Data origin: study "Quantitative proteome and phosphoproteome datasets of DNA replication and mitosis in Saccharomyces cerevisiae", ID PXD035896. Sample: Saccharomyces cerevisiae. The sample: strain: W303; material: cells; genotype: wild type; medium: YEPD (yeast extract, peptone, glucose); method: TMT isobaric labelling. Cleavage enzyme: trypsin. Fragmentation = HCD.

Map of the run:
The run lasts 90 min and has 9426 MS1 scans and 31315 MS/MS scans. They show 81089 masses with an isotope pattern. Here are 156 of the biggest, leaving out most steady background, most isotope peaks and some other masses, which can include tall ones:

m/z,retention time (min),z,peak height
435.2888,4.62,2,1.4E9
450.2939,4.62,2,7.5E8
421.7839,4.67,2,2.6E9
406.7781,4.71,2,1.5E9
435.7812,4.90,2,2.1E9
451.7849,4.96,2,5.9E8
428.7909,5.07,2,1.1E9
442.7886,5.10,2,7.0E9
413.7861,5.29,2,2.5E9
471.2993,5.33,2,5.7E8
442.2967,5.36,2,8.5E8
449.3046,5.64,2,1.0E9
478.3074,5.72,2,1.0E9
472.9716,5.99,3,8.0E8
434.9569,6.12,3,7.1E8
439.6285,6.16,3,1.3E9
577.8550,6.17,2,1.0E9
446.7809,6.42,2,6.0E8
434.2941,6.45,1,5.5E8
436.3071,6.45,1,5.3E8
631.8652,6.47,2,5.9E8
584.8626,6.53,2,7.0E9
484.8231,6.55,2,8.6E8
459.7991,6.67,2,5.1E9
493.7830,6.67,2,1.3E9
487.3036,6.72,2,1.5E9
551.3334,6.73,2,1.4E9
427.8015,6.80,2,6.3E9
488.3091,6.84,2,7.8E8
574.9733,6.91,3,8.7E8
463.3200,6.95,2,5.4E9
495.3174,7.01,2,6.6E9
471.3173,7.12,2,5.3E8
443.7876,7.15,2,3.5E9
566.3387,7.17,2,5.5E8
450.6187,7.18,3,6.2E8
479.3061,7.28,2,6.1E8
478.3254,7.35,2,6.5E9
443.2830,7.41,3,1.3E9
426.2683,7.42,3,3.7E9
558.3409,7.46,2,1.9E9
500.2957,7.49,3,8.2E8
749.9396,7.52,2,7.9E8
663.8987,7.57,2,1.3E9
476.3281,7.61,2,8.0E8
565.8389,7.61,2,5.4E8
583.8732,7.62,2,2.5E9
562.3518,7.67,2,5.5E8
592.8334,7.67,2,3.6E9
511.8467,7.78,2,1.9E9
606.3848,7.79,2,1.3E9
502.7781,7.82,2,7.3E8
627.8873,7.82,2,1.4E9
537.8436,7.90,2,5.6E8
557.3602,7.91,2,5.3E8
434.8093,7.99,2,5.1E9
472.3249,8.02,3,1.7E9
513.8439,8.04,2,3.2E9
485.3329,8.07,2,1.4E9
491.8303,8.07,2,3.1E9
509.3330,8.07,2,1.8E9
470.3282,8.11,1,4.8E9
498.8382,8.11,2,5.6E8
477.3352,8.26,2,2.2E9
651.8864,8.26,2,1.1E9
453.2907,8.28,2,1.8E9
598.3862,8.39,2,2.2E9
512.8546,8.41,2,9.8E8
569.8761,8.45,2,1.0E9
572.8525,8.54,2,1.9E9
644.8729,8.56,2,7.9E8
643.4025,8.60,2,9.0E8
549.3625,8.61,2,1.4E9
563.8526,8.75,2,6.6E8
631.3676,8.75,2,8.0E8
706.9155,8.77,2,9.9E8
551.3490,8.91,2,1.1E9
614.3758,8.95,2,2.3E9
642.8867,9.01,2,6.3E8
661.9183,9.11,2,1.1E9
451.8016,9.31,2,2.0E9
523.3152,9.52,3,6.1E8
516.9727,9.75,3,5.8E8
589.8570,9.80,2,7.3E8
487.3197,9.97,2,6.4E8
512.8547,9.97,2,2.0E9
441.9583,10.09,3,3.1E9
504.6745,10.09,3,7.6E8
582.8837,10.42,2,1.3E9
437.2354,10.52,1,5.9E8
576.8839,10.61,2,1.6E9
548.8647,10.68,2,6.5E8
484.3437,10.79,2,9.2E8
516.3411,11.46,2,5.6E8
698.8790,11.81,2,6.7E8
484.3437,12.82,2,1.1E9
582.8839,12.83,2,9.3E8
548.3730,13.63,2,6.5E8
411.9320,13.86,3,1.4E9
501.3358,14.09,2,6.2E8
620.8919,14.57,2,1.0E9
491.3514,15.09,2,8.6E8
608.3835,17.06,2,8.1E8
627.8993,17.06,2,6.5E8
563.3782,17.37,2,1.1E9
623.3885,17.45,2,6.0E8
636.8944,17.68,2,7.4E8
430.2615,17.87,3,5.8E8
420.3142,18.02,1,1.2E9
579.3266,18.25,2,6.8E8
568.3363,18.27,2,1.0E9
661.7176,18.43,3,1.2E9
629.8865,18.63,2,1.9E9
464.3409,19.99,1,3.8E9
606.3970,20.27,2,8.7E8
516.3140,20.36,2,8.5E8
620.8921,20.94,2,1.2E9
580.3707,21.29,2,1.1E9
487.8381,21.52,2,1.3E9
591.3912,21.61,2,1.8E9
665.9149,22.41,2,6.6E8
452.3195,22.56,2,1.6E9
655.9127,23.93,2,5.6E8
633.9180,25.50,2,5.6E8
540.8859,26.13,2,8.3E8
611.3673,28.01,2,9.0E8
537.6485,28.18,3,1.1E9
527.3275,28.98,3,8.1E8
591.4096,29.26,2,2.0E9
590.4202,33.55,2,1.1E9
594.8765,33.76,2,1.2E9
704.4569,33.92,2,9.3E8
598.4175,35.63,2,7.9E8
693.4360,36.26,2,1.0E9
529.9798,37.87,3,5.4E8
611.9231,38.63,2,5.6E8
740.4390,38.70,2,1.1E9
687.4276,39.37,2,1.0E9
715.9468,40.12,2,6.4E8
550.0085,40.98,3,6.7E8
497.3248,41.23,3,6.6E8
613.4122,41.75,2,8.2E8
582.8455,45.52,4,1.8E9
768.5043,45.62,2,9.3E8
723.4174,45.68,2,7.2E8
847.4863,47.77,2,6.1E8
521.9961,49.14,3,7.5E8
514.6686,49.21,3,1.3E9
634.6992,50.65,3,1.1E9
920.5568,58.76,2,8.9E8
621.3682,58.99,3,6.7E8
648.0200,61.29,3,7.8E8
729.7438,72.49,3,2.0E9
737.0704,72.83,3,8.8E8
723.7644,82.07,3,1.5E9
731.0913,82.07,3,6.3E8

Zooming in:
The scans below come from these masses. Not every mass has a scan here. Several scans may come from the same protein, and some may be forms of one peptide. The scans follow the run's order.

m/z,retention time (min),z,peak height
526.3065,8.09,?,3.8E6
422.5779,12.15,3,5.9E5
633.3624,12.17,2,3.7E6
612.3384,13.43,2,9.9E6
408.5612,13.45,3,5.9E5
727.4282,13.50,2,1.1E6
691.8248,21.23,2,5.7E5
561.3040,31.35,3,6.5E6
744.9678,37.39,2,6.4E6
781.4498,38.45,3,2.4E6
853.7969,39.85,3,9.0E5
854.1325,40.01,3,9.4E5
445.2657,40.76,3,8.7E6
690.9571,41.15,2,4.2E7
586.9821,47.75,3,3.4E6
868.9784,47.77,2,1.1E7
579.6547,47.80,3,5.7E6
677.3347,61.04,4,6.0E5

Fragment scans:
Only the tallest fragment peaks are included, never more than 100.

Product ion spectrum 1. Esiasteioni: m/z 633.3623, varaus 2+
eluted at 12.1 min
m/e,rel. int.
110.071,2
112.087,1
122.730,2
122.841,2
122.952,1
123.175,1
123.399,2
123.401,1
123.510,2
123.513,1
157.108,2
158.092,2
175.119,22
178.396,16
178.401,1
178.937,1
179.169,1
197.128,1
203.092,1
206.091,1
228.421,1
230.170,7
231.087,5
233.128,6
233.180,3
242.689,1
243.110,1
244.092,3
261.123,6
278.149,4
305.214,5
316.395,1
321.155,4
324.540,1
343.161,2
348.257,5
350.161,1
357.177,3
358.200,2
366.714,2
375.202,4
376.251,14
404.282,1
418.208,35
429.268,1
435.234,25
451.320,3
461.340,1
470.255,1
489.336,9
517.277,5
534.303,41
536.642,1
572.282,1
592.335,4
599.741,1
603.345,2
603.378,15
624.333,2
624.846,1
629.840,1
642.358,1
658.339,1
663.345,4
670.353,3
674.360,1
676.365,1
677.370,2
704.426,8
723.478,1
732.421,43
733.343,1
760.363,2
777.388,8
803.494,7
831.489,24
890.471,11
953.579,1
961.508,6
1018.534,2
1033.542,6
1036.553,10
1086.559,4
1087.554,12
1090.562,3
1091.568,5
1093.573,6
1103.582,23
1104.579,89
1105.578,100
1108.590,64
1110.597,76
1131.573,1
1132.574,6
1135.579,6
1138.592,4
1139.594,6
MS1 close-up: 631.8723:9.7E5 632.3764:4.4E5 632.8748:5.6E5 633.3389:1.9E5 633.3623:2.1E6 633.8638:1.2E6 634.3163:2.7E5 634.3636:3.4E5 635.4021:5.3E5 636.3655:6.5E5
Ions assigned: imm R-NH3 (112.09), y1-H2O (157.11), y1-NH3 (158.09), y1 (175.12), intact tag (305.21), y2-NH3 (321.16), NEV internal (343.16), a1 (348.26), INE internal (357.18), b1 (376.25), y3-NH3 (418.21), y3 (435.23), a2 (461.34), b2 (489.34), y4-NH3 (517.28), y4 (534.30), b3 (603.38), prec-NH3++ (624.85), y5 (663.35), a4 (704.43), b4 (732.42), y6-NH3 (760.36), y6 (777.39), a5 (803.49), b5 (831.49), y7 (890.47)
Interpretation: [TMTpro]-AINEVPYR 0.99
Protein: Pre-mRNA-splicing factor NTR2 (NTR2, P36118)

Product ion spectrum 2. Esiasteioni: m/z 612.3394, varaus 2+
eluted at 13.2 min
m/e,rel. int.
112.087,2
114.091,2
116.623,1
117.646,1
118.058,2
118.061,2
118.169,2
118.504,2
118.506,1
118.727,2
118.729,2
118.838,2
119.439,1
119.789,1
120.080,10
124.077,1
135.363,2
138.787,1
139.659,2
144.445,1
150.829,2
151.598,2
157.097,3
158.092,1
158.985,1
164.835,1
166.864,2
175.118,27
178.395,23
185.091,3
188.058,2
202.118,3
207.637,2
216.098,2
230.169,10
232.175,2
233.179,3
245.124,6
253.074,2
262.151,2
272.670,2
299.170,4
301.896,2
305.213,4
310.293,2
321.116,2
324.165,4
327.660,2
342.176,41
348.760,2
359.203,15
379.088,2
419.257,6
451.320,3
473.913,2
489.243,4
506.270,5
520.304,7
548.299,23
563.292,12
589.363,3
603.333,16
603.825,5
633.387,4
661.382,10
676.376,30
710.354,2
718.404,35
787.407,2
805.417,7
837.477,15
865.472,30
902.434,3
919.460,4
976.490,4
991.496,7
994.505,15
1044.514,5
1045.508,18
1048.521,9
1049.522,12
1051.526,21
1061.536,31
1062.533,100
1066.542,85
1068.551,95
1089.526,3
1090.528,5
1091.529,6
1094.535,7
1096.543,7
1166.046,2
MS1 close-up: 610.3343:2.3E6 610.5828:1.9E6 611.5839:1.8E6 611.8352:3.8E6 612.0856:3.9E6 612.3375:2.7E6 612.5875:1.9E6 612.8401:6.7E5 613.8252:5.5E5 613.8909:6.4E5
Ions assigned: imm R-NH3 (112.09), imm F (120.08), y1-NH3 (158.09), y1 (175.12), y2-NH3 (245.12), y2 (262.15), intact tag (305.21), y3-NH3 (342.18), y3 (359.20), b1 (419.26), y4-NH3 (489.24), y4 (506.27), a2 (520.30), b2 (548.30), y5 (563.29), prec-H2O++ (603.33), prec-NH3++ (603.83), a3 (633.39), b3 (661.38), y6 (676.38), b4 (718.40), y7-H2O (787.41), y7 (805.42), a5 (837.48), b5 (865.47)
Interpretation: [TMTpro]-NEIGFPSR 0.99
Protein: Chromatin-remodeling complex subunit IES6 (IES6, P32617)

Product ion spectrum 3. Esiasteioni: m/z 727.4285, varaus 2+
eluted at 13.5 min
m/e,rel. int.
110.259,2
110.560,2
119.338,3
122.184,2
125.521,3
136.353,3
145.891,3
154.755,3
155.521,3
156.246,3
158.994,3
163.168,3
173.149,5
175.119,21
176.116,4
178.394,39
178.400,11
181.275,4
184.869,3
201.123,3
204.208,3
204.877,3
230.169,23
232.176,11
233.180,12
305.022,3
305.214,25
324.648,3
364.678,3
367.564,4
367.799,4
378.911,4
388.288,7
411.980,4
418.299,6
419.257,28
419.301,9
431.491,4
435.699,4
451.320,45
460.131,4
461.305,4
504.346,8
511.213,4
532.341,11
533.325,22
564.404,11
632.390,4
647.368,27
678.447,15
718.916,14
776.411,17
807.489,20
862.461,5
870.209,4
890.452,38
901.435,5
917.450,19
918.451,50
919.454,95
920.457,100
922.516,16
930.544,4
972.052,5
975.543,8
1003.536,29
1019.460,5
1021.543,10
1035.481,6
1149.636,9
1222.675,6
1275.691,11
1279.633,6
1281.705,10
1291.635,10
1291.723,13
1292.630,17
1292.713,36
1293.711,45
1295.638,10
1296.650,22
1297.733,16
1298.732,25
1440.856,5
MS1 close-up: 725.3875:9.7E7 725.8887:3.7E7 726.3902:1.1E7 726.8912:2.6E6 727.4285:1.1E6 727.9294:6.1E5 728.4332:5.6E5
Ions assigned: intact tag (305.21), b1 (419.26), y1 (451.32), a2 (504.35), b2 (532.34), y2 (564.40), b3 (647.37), y3 (678.45), prec-NH3++ (718.92), b4 (776.41), y4 (807.49), a5 (862.46), b5 (890.45), y5 (922.52), a6 (975.54), b6 (1003.54)
Interpretation: [TMTpro]-NIDENIK[TMTpro] 0.85
Protein: Heat shock transcription factor (HSF1, P10961)

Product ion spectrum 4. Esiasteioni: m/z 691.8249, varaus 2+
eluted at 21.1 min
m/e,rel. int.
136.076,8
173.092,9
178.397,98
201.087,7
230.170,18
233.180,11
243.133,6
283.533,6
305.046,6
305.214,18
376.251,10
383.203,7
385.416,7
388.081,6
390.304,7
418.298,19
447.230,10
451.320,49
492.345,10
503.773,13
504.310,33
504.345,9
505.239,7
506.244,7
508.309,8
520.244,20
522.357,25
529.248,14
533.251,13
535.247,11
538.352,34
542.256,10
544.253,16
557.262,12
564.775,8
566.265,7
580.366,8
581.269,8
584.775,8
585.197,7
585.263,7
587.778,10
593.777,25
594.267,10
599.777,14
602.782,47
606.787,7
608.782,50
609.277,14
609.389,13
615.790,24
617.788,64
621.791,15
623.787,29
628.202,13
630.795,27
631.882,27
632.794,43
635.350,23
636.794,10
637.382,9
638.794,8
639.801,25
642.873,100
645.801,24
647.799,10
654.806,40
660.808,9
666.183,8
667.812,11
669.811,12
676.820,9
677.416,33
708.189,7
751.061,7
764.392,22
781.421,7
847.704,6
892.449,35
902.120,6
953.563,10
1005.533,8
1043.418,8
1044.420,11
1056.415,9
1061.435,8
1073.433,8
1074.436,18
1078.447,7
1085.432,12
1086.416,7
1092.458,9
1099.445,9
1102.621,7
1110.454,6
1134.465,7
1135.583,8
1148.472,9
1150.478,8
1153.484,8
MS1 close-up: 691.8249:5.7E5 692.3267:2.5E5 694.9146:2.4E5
Ions assigned: none made
Interpretation: none found

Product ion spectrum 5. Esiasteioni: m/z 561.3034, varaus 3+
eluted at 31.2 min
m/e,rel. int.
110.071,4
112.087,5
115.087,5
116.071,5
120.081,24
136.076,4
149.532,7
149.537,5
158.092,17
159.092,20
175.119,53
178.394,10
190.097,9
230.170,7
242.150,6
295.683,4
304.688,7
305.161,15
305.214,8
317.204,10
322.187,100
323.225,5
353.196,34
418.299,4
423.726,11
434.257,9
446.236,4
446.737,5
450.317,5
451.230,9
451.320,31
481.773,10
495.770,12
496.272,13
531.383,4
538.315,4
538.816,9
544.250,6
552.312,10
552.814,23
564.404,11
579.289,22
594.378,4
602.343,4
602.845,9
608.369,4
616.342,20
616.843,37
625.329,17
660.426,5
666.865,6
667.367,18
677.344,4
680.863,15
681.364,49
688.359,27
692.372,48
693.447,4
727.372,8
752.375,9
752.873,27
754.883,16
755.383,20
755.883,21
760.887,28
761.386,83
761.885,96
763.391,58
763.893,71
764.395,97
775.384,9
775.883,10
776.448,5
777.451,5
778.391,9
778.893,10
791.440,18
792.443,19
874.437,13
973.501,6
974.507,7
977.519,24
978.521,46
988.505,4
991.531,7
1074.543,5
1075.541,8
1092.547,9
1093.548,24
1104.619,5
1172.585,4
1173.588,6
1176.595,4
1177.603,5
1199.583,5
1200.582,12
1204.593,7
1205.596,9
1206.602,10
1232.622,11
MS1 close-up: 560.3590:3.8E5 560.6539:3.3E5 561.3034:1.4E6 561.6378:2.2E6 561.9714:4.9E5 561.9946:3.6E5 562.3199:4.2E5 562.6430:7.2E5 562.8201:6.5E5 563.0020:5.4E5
Ions assigned: imm R-NH3 (112.09), imm F (120.08), y1-NH3 (158.09), imm W (159.09), y1 (175.12), b2++ (295.68), y2-NH3 (305.16), intact tag (305.21), y2 (322.19), b3++ (353.20), b1 (434.26), b4++ (446.24), b4++ M+1 (446.74), y3 (451.23), b5++ (495.77), b5++ M+1 (496.27), b6++ (552.31), y4 (579.29), b7++ (616.34), b8++ (680.86), b3-NH3 (688.36), y5 (692.37), y6 (791.44), y6 M+1 (792.44), b4-NH3 (874.44), b5-NH3 (973.50), b5-NH3 M+1 (974.51), y7 (977.52), y8-H2O (1074.54), y8 (1092.55)
Interpretation: [TMTpro]-ERDWVLQEFR 0.99
Protein: ATP-dependent RNA helicase DBP2 (DBP2, P24783)

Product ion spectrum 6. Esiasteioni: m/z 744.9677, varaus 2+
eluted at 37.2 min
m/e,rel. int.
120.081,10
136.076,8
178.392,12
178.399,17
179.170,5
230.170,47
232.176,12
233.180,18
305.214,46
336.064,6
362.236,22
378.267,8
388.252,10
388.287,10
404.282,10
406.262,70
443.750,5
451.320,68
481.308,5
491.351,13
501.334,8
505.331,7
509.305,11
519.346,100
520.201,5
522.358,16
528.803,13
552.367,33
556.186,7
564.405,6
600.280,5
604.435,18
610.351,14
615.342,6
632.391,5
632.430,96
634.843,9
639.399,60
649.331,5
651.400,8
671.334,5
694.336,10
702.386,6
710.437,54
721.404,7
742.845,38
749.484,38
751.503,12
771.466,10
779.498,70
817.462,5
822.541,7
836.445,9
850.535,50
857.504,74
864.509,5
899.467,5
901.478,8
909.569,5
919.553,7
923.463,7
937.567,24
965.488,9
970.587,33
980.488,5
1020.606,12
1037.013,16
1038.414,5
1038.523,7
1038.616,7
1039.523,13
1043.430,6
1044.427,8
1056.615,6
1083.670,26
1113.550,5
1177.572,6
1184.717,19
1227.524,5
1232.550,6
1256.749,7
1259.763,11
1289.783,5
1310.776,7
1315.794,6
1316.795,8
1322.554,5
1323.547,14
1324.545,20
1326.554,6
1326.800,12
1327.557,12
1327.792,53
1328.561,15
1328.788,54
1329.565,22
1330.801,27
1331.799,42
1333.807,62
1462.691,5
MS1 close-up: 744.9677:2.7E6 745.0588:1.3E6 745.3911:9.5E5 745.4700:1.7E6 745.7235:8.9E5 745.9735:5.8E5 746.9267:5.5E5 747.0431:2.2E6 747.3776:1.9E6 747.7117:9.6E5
Ions assigned: imm F (120.08), intact tag (305.21), a1 (378.27), b1 (406.26), y1 (451.32), a2 (491.35), b2-H2O (501.33), b2 (519.35), y2 (552.37), a3 (604.44), b3 (632.43), y3 (639.40), y4 (710.44), a4 (751.50), b4 (779.50), a5 (822.54), b5 (850.54), y5 (857.50), a6 (909.57), b6-H2O (919.55), b6 (937.57), y6 (970.59), b7-H2O (1020.61), b7 (1038.62), y7 (1083.67)
Interpretation: [TMTpro]-TLIFASTK[TMTpro] 0.99
Protein: ATP-dependent RNA helicase DBP2 (DBP2, P24783)

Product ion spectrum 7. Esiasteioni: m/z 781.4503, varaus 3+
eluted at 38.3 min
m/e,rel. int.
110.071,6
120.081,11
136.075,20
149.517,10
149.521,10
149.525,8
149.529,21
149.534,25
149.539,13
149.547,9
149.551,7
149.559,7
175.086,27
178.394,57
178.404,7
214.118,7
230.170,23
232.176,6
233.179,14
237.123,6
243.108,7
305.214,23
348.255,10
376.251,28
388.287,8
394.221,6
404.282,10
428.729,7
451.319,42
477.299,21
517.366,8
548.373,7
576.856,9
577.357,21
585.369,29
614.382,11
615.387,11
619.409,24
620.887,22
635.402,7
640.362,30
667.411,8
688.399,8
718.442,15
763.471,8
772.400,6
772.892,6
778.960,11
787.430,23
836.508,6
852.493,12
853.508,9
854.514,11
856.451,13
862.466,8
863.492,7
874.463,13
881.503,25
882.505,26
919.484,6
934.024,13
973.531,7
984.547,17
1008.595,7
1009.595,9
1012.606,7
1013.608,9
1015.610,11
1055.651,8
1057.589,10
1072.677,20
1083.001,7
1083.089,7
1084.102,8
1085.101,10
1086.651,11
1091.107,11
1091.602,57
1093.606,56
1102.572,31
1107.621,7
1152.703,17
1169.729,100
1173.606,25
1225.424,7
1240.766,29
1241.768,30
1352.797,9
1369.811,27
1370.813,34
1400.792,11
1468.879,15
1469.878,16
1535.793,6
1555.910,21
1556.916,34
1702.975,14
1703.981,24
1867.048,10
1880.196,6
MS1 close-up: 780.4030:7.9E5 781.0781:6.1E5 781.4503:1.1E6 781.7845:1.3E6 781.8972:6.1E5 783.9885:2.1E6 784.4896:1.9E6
Ions assigned: imm F (120.08), imm Y (136.08), intact tag (305.21), a1 (348.26), b1 (376.25), y1 (451.32), b2 (477.30), y8-NH3++ (576.86), y8++ (585.37), y3 (619.41), y9++ (620.89), b3 (640.36), b4 (787.43), b5-H2O (856.45), b13++ (862.47), b5 (874.46), b6 (973.53), y7-NH3 (1055.65), y7 (1072.68), b7 (1102.57), y8-NH3 (1152.70), y8 (1169.73), b8 (1173.61), y9 (1240.77), y9 M+1 (1241.77), y10 (1369.81), y10 M+1 (1370.81), y11 (1468.88), y11 M+1 (1469.88), y12 (1555.91), y12 M+1 (1556.92), y13 (1702.98), y13 M+1 (1703.98)
Interpretation: [TMTpro]-ATYFSVEAPPSIRPAK[TMTpro] 0.99
Protein: Chromatin-remodeling complex subunit IES6 (IES6, P32617)

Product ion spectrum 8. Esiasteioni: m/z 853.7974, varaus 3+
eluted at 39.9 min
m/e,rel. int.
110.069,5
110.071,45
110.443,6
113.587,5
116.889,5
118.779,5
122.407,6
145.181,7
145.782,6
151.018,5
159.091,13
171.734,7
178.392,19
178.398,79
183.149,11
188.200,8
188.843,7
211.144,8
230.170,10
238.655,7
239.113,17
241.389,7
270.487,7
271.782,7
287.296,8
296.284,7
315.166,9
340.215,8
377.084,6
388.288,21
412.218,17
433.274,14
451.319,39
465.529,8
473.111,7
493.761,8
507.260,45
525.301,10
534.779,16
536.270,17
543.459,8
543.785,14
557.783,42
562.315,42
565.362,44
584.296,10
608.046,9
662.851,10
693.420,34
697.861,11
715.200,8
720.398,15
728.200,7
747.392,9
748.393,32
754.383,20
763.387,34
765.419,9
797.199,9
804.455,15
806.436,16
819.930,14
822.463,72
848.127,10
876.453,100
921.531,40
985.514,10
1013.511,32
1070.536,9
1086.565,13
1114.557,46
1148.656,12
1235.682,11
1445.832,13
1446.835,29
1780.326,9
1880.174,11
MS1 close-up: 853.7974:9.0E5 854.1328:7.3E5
Ions assigned: imm H (110.07), imm W (159.09), PL-CO internal (183.15), PL internal (211.14), HT internal (239.11), LSN internal (315.17), PLSN internal (412.22), b1 (433.27), y1 (451.32), b5++ (507.26), PLSNL internal (525.30), b6++ (557.78), b2 (562.32), y2 (565.36), b8++ (662.85), y3 (693.42), a3 (720.40), b3 (748.39), b10-H2O++ (754.38), b10++ (763.39), y4-H2O (804.46), b11++ (819.93), y4 (822.46), prec-NH3+++ (848.13), b4 (876.45), y5 (921.53), a5 (985.51), b5 (1013.51), a6 (1086.57), b6 (1114.56), y7 (1148.66), y8 (1235.68), y10 (1445.83)
Interpretation: [TMTpro]-QEWQHTPLSNLVEQNK[TMTpro] 0.99
Protein: Protein SDS23 (SDS23, P53172)

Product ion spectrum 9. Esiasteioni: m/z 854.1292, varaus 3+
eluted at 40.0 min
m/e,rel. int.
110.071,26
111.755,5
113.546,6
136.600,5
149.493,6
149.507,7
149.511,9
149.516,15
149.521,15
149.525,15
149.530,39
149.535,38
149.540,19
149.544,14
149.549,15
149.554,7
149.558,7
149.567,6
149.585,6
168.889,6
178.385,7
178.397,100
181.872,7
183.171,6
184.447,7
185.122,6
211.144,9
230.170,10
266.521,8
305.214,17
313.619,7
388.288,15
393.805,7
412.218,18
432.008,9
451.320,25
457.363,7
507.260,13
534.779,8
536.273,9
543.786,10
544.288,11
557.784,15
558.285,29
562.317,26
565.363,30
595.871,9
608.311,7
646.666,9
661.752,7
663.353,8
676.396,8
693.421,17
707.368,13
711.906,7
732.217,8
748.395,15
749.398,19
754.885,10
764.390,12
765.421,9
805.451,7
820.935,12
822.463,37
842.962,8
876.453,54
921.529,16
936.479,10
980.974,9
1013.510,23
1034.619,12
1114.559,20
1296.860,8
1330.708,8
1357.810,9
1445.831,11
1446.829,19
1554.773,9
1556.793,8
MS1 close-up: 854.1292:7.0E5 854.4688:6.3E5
Against scan 8, the neutral mass is about 1.00 Da heavier. Recurring here: scan 8's b5++, b6, b6++, y1, y2, y3, y4 and y5.
Ions assigned: imm H (110.07), intact tag (305.21), y1 (451.32), b5++ (507.26), b6++ (557.78), b2 (562.32), y2 (565.36), y3-NH3 (676.40), y3 (693.42), b3 (748.40), y11-H2O++ (765.42), y4 (822.46), y12++ (842.96), b4 (876.45), y5 (921.53), b5 (1013.51), y6 (1034.62), b6 (1114.56)
Interpretation: [TMTpro]-QEWQHTPLSN[Deamidated]LVEQNK[TMTpro] 0.55; else [TMTpro]-QEWQHTPLSNLVEQNK[TMTpro] isolated at M+1 0.30
Protein: Protein SDS23 (SDS23, P53172)

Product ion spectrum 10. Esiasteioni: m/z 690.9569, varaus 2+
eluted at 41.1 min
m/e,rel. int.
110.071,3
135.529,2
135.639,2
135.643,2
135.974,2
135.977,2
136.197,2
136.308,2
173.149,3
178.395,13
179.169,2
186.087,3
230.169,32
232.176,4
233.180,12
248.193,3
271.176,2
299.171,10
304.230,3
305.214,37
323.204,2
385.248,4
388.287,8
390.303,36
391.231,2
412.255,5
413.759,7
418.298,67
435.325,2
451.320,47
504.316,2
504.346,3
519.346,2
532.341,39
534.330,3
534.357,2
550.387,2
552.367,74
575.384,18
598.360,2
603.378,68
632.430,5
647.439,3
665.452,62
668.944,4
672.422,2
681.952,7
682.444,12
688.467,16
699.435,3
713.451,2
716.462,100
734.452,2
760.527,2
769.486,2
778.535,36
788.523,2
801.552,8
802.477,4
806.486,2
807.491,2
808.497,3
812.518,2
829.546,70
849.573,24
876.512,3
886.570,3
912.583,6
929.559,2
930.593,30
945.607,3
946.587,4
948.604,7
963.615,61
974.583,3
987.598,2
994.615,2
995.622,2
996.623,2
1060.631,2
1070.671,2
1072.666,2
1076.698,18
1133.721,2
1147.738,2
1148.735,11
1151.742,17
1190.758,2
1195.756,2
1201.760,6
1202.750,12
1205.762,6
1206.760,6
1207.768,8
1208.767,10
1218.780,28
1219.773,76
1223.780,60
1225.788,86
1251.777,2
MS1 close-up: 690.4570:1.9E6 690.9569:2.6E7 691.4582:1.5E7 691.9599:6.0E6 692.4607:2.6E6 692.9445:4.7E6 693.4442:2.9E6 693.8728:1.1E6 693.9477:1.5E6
Ions assigned: NA internal (186.09), NAL internal (299.17), intact tag (305.21), a1 (390.30), NALL internal (412.26), b1 (418.30), y1 (451.32), a2 (504.35), b2 (532.34), y2-H2O (534.36), y2 (552.37), a3 (575.38), b3 (603.38), y3-H2O (647.44), y3 (665.45), prec-H2O++ (681.95), prec-NH3++ (682.44), a4 (688.47), b4-NH3 (699.44), b4 (716.46), y4-H2O (760.53), y4 (778.54), a5 (801.55), b5-NH3 (812.52), b5 (829.55), y5 (849.57), b6-H2O (912.58), b6 (930.59), y6-H2O (945.61), y6-NH3 (946.59), y6 (963.62)
Interpretation: [TMTpro]-INALLTK[TMTpro] 0.99
Protein: Chromatin-remodeling complex subunit IES6 (IES6, P32617)

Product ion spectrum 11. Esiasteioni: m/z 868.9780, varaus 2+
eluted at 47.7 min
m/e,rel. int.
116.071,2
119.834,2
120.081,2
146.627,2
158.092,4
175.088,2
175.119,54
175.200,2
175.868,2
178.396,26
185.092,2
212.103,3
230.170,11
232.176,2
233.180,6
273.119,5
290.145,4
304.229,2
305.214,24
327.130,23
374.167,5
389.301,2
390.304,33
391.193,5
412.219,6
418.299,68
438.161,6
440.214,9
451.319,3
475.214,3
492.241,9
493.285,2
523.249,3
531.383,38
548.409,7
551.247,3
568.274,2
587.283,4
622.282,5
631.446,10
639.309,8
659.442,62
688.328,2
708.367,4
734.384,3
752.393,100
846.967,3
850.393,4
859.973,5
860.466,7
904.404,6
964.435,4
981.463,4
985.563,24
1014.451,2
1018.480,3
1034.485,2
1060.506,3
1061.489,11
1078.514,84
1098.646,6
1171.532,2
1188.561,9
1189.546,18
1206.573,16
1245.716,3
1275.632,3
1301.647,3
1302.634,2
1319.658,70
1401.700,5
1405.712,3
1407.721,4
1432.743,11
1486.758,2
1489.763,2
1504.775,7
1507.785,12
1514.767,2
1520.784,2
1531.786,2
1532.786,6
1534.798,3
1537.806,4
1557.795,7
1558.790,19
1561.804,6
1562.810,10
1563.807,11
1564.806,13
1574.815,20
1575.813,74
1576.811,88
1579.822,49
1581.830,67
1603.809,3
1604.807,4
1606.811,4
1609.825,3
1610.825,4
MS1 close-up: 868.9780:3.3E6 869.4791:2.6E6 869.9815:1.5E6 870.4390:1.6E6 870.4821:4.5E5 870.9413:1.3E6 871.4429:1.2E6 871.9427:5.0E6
Ions assigned: imm F (120.08), y1-NH3 (158.09), y1 (175.12), PN internal (212.10), y2-NH3 (273.12), y2 (290.15), intact tag (305.21), PND internal (327.13), y3-NH3 (374.17), a1 (390.30), y3 (391.19), b1 (418.30), PNDI internal (440.21), y4-NH3 (475.21), y4 (492.24), b2 (531.38), PNDIF internal (587.28), y5-NH3 (622.28), a3 (631.45), y5 (639.31), b3 (659.44), PNDIFT internal (688.33), y6-H2O (734.38), y6 (752.39), y7-NH3 (850.39), prec-H2O++ (859.97), prec-NH3++ (860.47), y8-NH3 (964.44), y8 (981.46), b6 (985.56), y9-H2O (1060.51), y9-NH3 (1061.49), y9 (1078.51), b7 (1098.65), y10-H2O (1188.56), y10-NH3 (1189.55), y10 (1206.57), b8 (1245.72), y11-H2O (1301.65), y11-NH3 (1302.63), y11 (1319.66)
Interpretation: [TMTpro]-ILQPNDIFTTDR 0.99
Protein: Heat shock transcription factor (HSF1, P10961)

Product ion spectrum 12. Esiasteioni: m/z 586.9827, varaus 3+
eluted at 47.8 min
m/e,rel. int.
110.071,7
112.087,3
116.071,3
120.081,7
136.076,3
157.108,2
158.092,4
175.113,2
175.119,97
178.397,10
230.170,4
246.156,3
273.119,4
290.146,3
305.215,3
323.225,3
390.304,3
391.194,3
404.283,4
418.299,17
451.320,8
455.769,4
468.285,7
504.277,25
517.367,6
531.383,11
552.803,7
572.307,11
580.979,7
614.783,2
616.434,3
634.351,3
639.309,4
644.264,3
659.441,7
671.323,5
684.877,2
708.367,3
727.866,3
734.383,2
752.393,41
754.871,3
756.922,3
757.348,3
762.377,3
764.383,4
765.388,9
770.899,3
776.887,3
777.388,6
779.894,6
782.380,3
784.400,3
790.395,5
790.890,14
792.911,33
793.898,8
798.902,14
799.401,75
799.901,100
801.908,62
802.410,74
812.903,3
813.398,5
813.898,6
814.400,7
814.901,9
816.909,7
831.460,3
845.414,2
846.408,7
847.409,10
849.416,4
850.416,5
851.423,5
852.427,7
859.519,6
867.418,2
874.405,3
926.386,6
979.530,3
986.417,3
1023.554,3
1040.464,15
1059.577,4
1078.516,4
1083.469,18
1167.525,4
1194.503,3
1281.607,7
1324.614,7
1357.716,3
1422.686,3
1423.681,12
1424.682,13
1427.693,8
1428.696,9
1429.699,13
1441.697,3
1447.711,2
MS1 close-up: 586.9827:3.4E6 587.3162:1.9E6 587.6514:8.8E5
Compared with scan 11, this peptide measures about 21.98 Da heavier. Recurring here: scan 11's b1, b2, b3, y1, y2, y3, y5 and y6.
Ions assigned: imm R-NH3 (112.09), imm F (120.08), y1-H2O (157.11), y1-NH3 (158.09), y1 (175.12), y2-NH3 (273.12), y2 (290.15), intact tag (305.22), a1 (390.30), y3 (391.19), b1 (418.30), b2 (531.38), prec-H2O+++ (580.98), y10++ (614.78), y5 (639.31), b3 (659.44), y11++ (671.32), y6-H2O (734.38), y6 (752.39), y8-NH3 (986.42), y9-NH3 (1083.47), y11-NH3 (1324.61)
Interpretation: [TMTpro]-ILQPNDIFTTDR with a sodium ion in place of a proton (+21.982 Da); the site is not settled 0.90
Protein: Heat shock transcription factor (HSF1, P10961)

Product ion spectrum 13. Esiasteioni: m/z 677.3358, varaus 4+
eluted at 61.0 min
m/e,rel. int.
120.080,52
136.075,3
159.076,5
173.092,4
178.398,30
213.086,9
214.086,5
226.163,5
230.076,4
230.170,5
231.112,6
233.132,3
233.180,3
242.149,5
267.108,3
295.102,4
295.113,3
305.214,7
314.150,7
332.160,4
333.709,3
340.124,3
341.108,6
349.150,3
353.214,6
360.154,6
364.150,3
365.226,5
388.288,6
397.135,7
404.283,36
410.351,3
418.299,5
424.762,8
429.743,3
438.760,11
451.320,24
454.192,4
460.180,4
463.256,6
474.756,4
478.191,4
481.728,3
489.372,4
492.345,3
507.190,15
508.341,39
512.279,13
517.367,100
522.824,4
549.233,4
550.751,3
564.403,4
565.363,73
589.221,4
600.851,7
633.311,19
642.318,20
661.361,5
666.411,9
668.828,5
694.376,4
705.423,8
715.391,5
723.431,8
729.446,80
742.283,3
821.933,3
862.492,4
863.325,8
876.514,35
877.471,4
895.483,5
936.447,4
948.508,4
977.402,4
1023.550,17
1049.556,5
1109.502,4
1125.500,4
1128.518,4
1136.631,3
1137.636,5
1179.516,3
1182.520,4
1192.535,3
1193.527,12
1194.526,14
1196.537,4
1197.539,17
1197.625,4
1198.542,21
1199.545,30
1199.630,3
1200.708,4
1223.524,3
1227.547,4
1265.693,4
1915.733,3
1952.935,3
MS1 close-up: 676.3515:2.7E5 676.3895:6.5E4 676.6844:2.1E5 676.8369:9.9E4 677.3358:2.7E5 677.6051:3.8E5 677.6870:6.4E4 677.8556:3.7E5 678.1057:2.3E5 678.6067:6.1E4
Ions assigned: none made
Interpretation: not identified

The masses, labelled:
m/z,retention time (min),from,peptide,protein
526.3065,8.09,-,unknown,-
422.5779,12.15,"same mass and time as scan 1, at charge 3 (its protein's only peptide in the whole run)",[TMTpro]-AINEVPYR,NTR2 (rests on one peptide)
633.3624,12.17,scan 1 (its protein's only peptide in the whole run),[TMTpro]-AINEVPYR,NTR2 (rests on one peptide)
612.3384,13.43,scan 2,[TMTpro]-NEIGFPSR,IES6
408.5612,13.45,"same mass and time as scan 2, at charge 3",[TMTpro]-NEIGFPSR,IES6
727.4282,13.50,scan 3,[TMTpro]-NIDENIK[TMTpro],HSF1
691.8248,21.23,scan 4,unknown,-
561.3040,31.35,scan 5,[TMTpro]-ERDWVLQEFR,DBP2
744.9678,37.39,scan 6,[TMTpro]-TLIFASTK[TMTpro],DBP2
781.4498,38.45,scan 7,[TMTpro]-ATYFSVEAPPSIRPAK[TMTpro],IES6
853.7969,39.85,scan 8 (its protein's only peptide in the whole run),[TMTpro]-QEWQHTPLSNLVEQNK[TMTpro],SDS23 (rests on one peptide)
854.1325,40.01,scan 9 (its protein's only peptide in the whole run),[TMTpro]-QEWQHTPLSN[Deamidated]LVEQNK[TMTpro] (uncertain),SDS23 (rests on one peptide)
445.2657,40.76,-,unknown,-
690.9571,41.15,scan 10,[TMTpro]-INALLTK[TMTpro],IES6
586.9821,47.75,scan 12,[TMTpro]-ILQPNDIFTTDR with a sodium ion in place of a proton (+21.982 Da); the site is not settled,HSF1
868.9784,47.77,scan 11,[TMTpro]-ILQPNDIFTTDR,HSF1
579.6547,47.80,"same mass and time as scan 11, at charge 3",[TMTpro]-ILQPNDIFTTDR,HSF1
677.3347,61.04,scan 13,unknown,-

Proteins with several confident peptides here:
- Scans 2, 7 and 10: 3 peptides of Chromatin-remodeling complex subunit IES6 (IES6, P32617). These scans cover residues 40-47, 74-80 and 98-113 of its 166 residues.
- Scans 3, 11 and 12: 2 peptides of Heat shock transcription factor (HSF1, P10961). These scans cover residues 35-46 and 492-498 of its 833 residues.
- Scans 5 and 6: 2 peptides of ATP-dependent RNA helicase DBP2 (DBP2, P24783). These scans cover residues 363-370 and 398-407 of its 546 residues.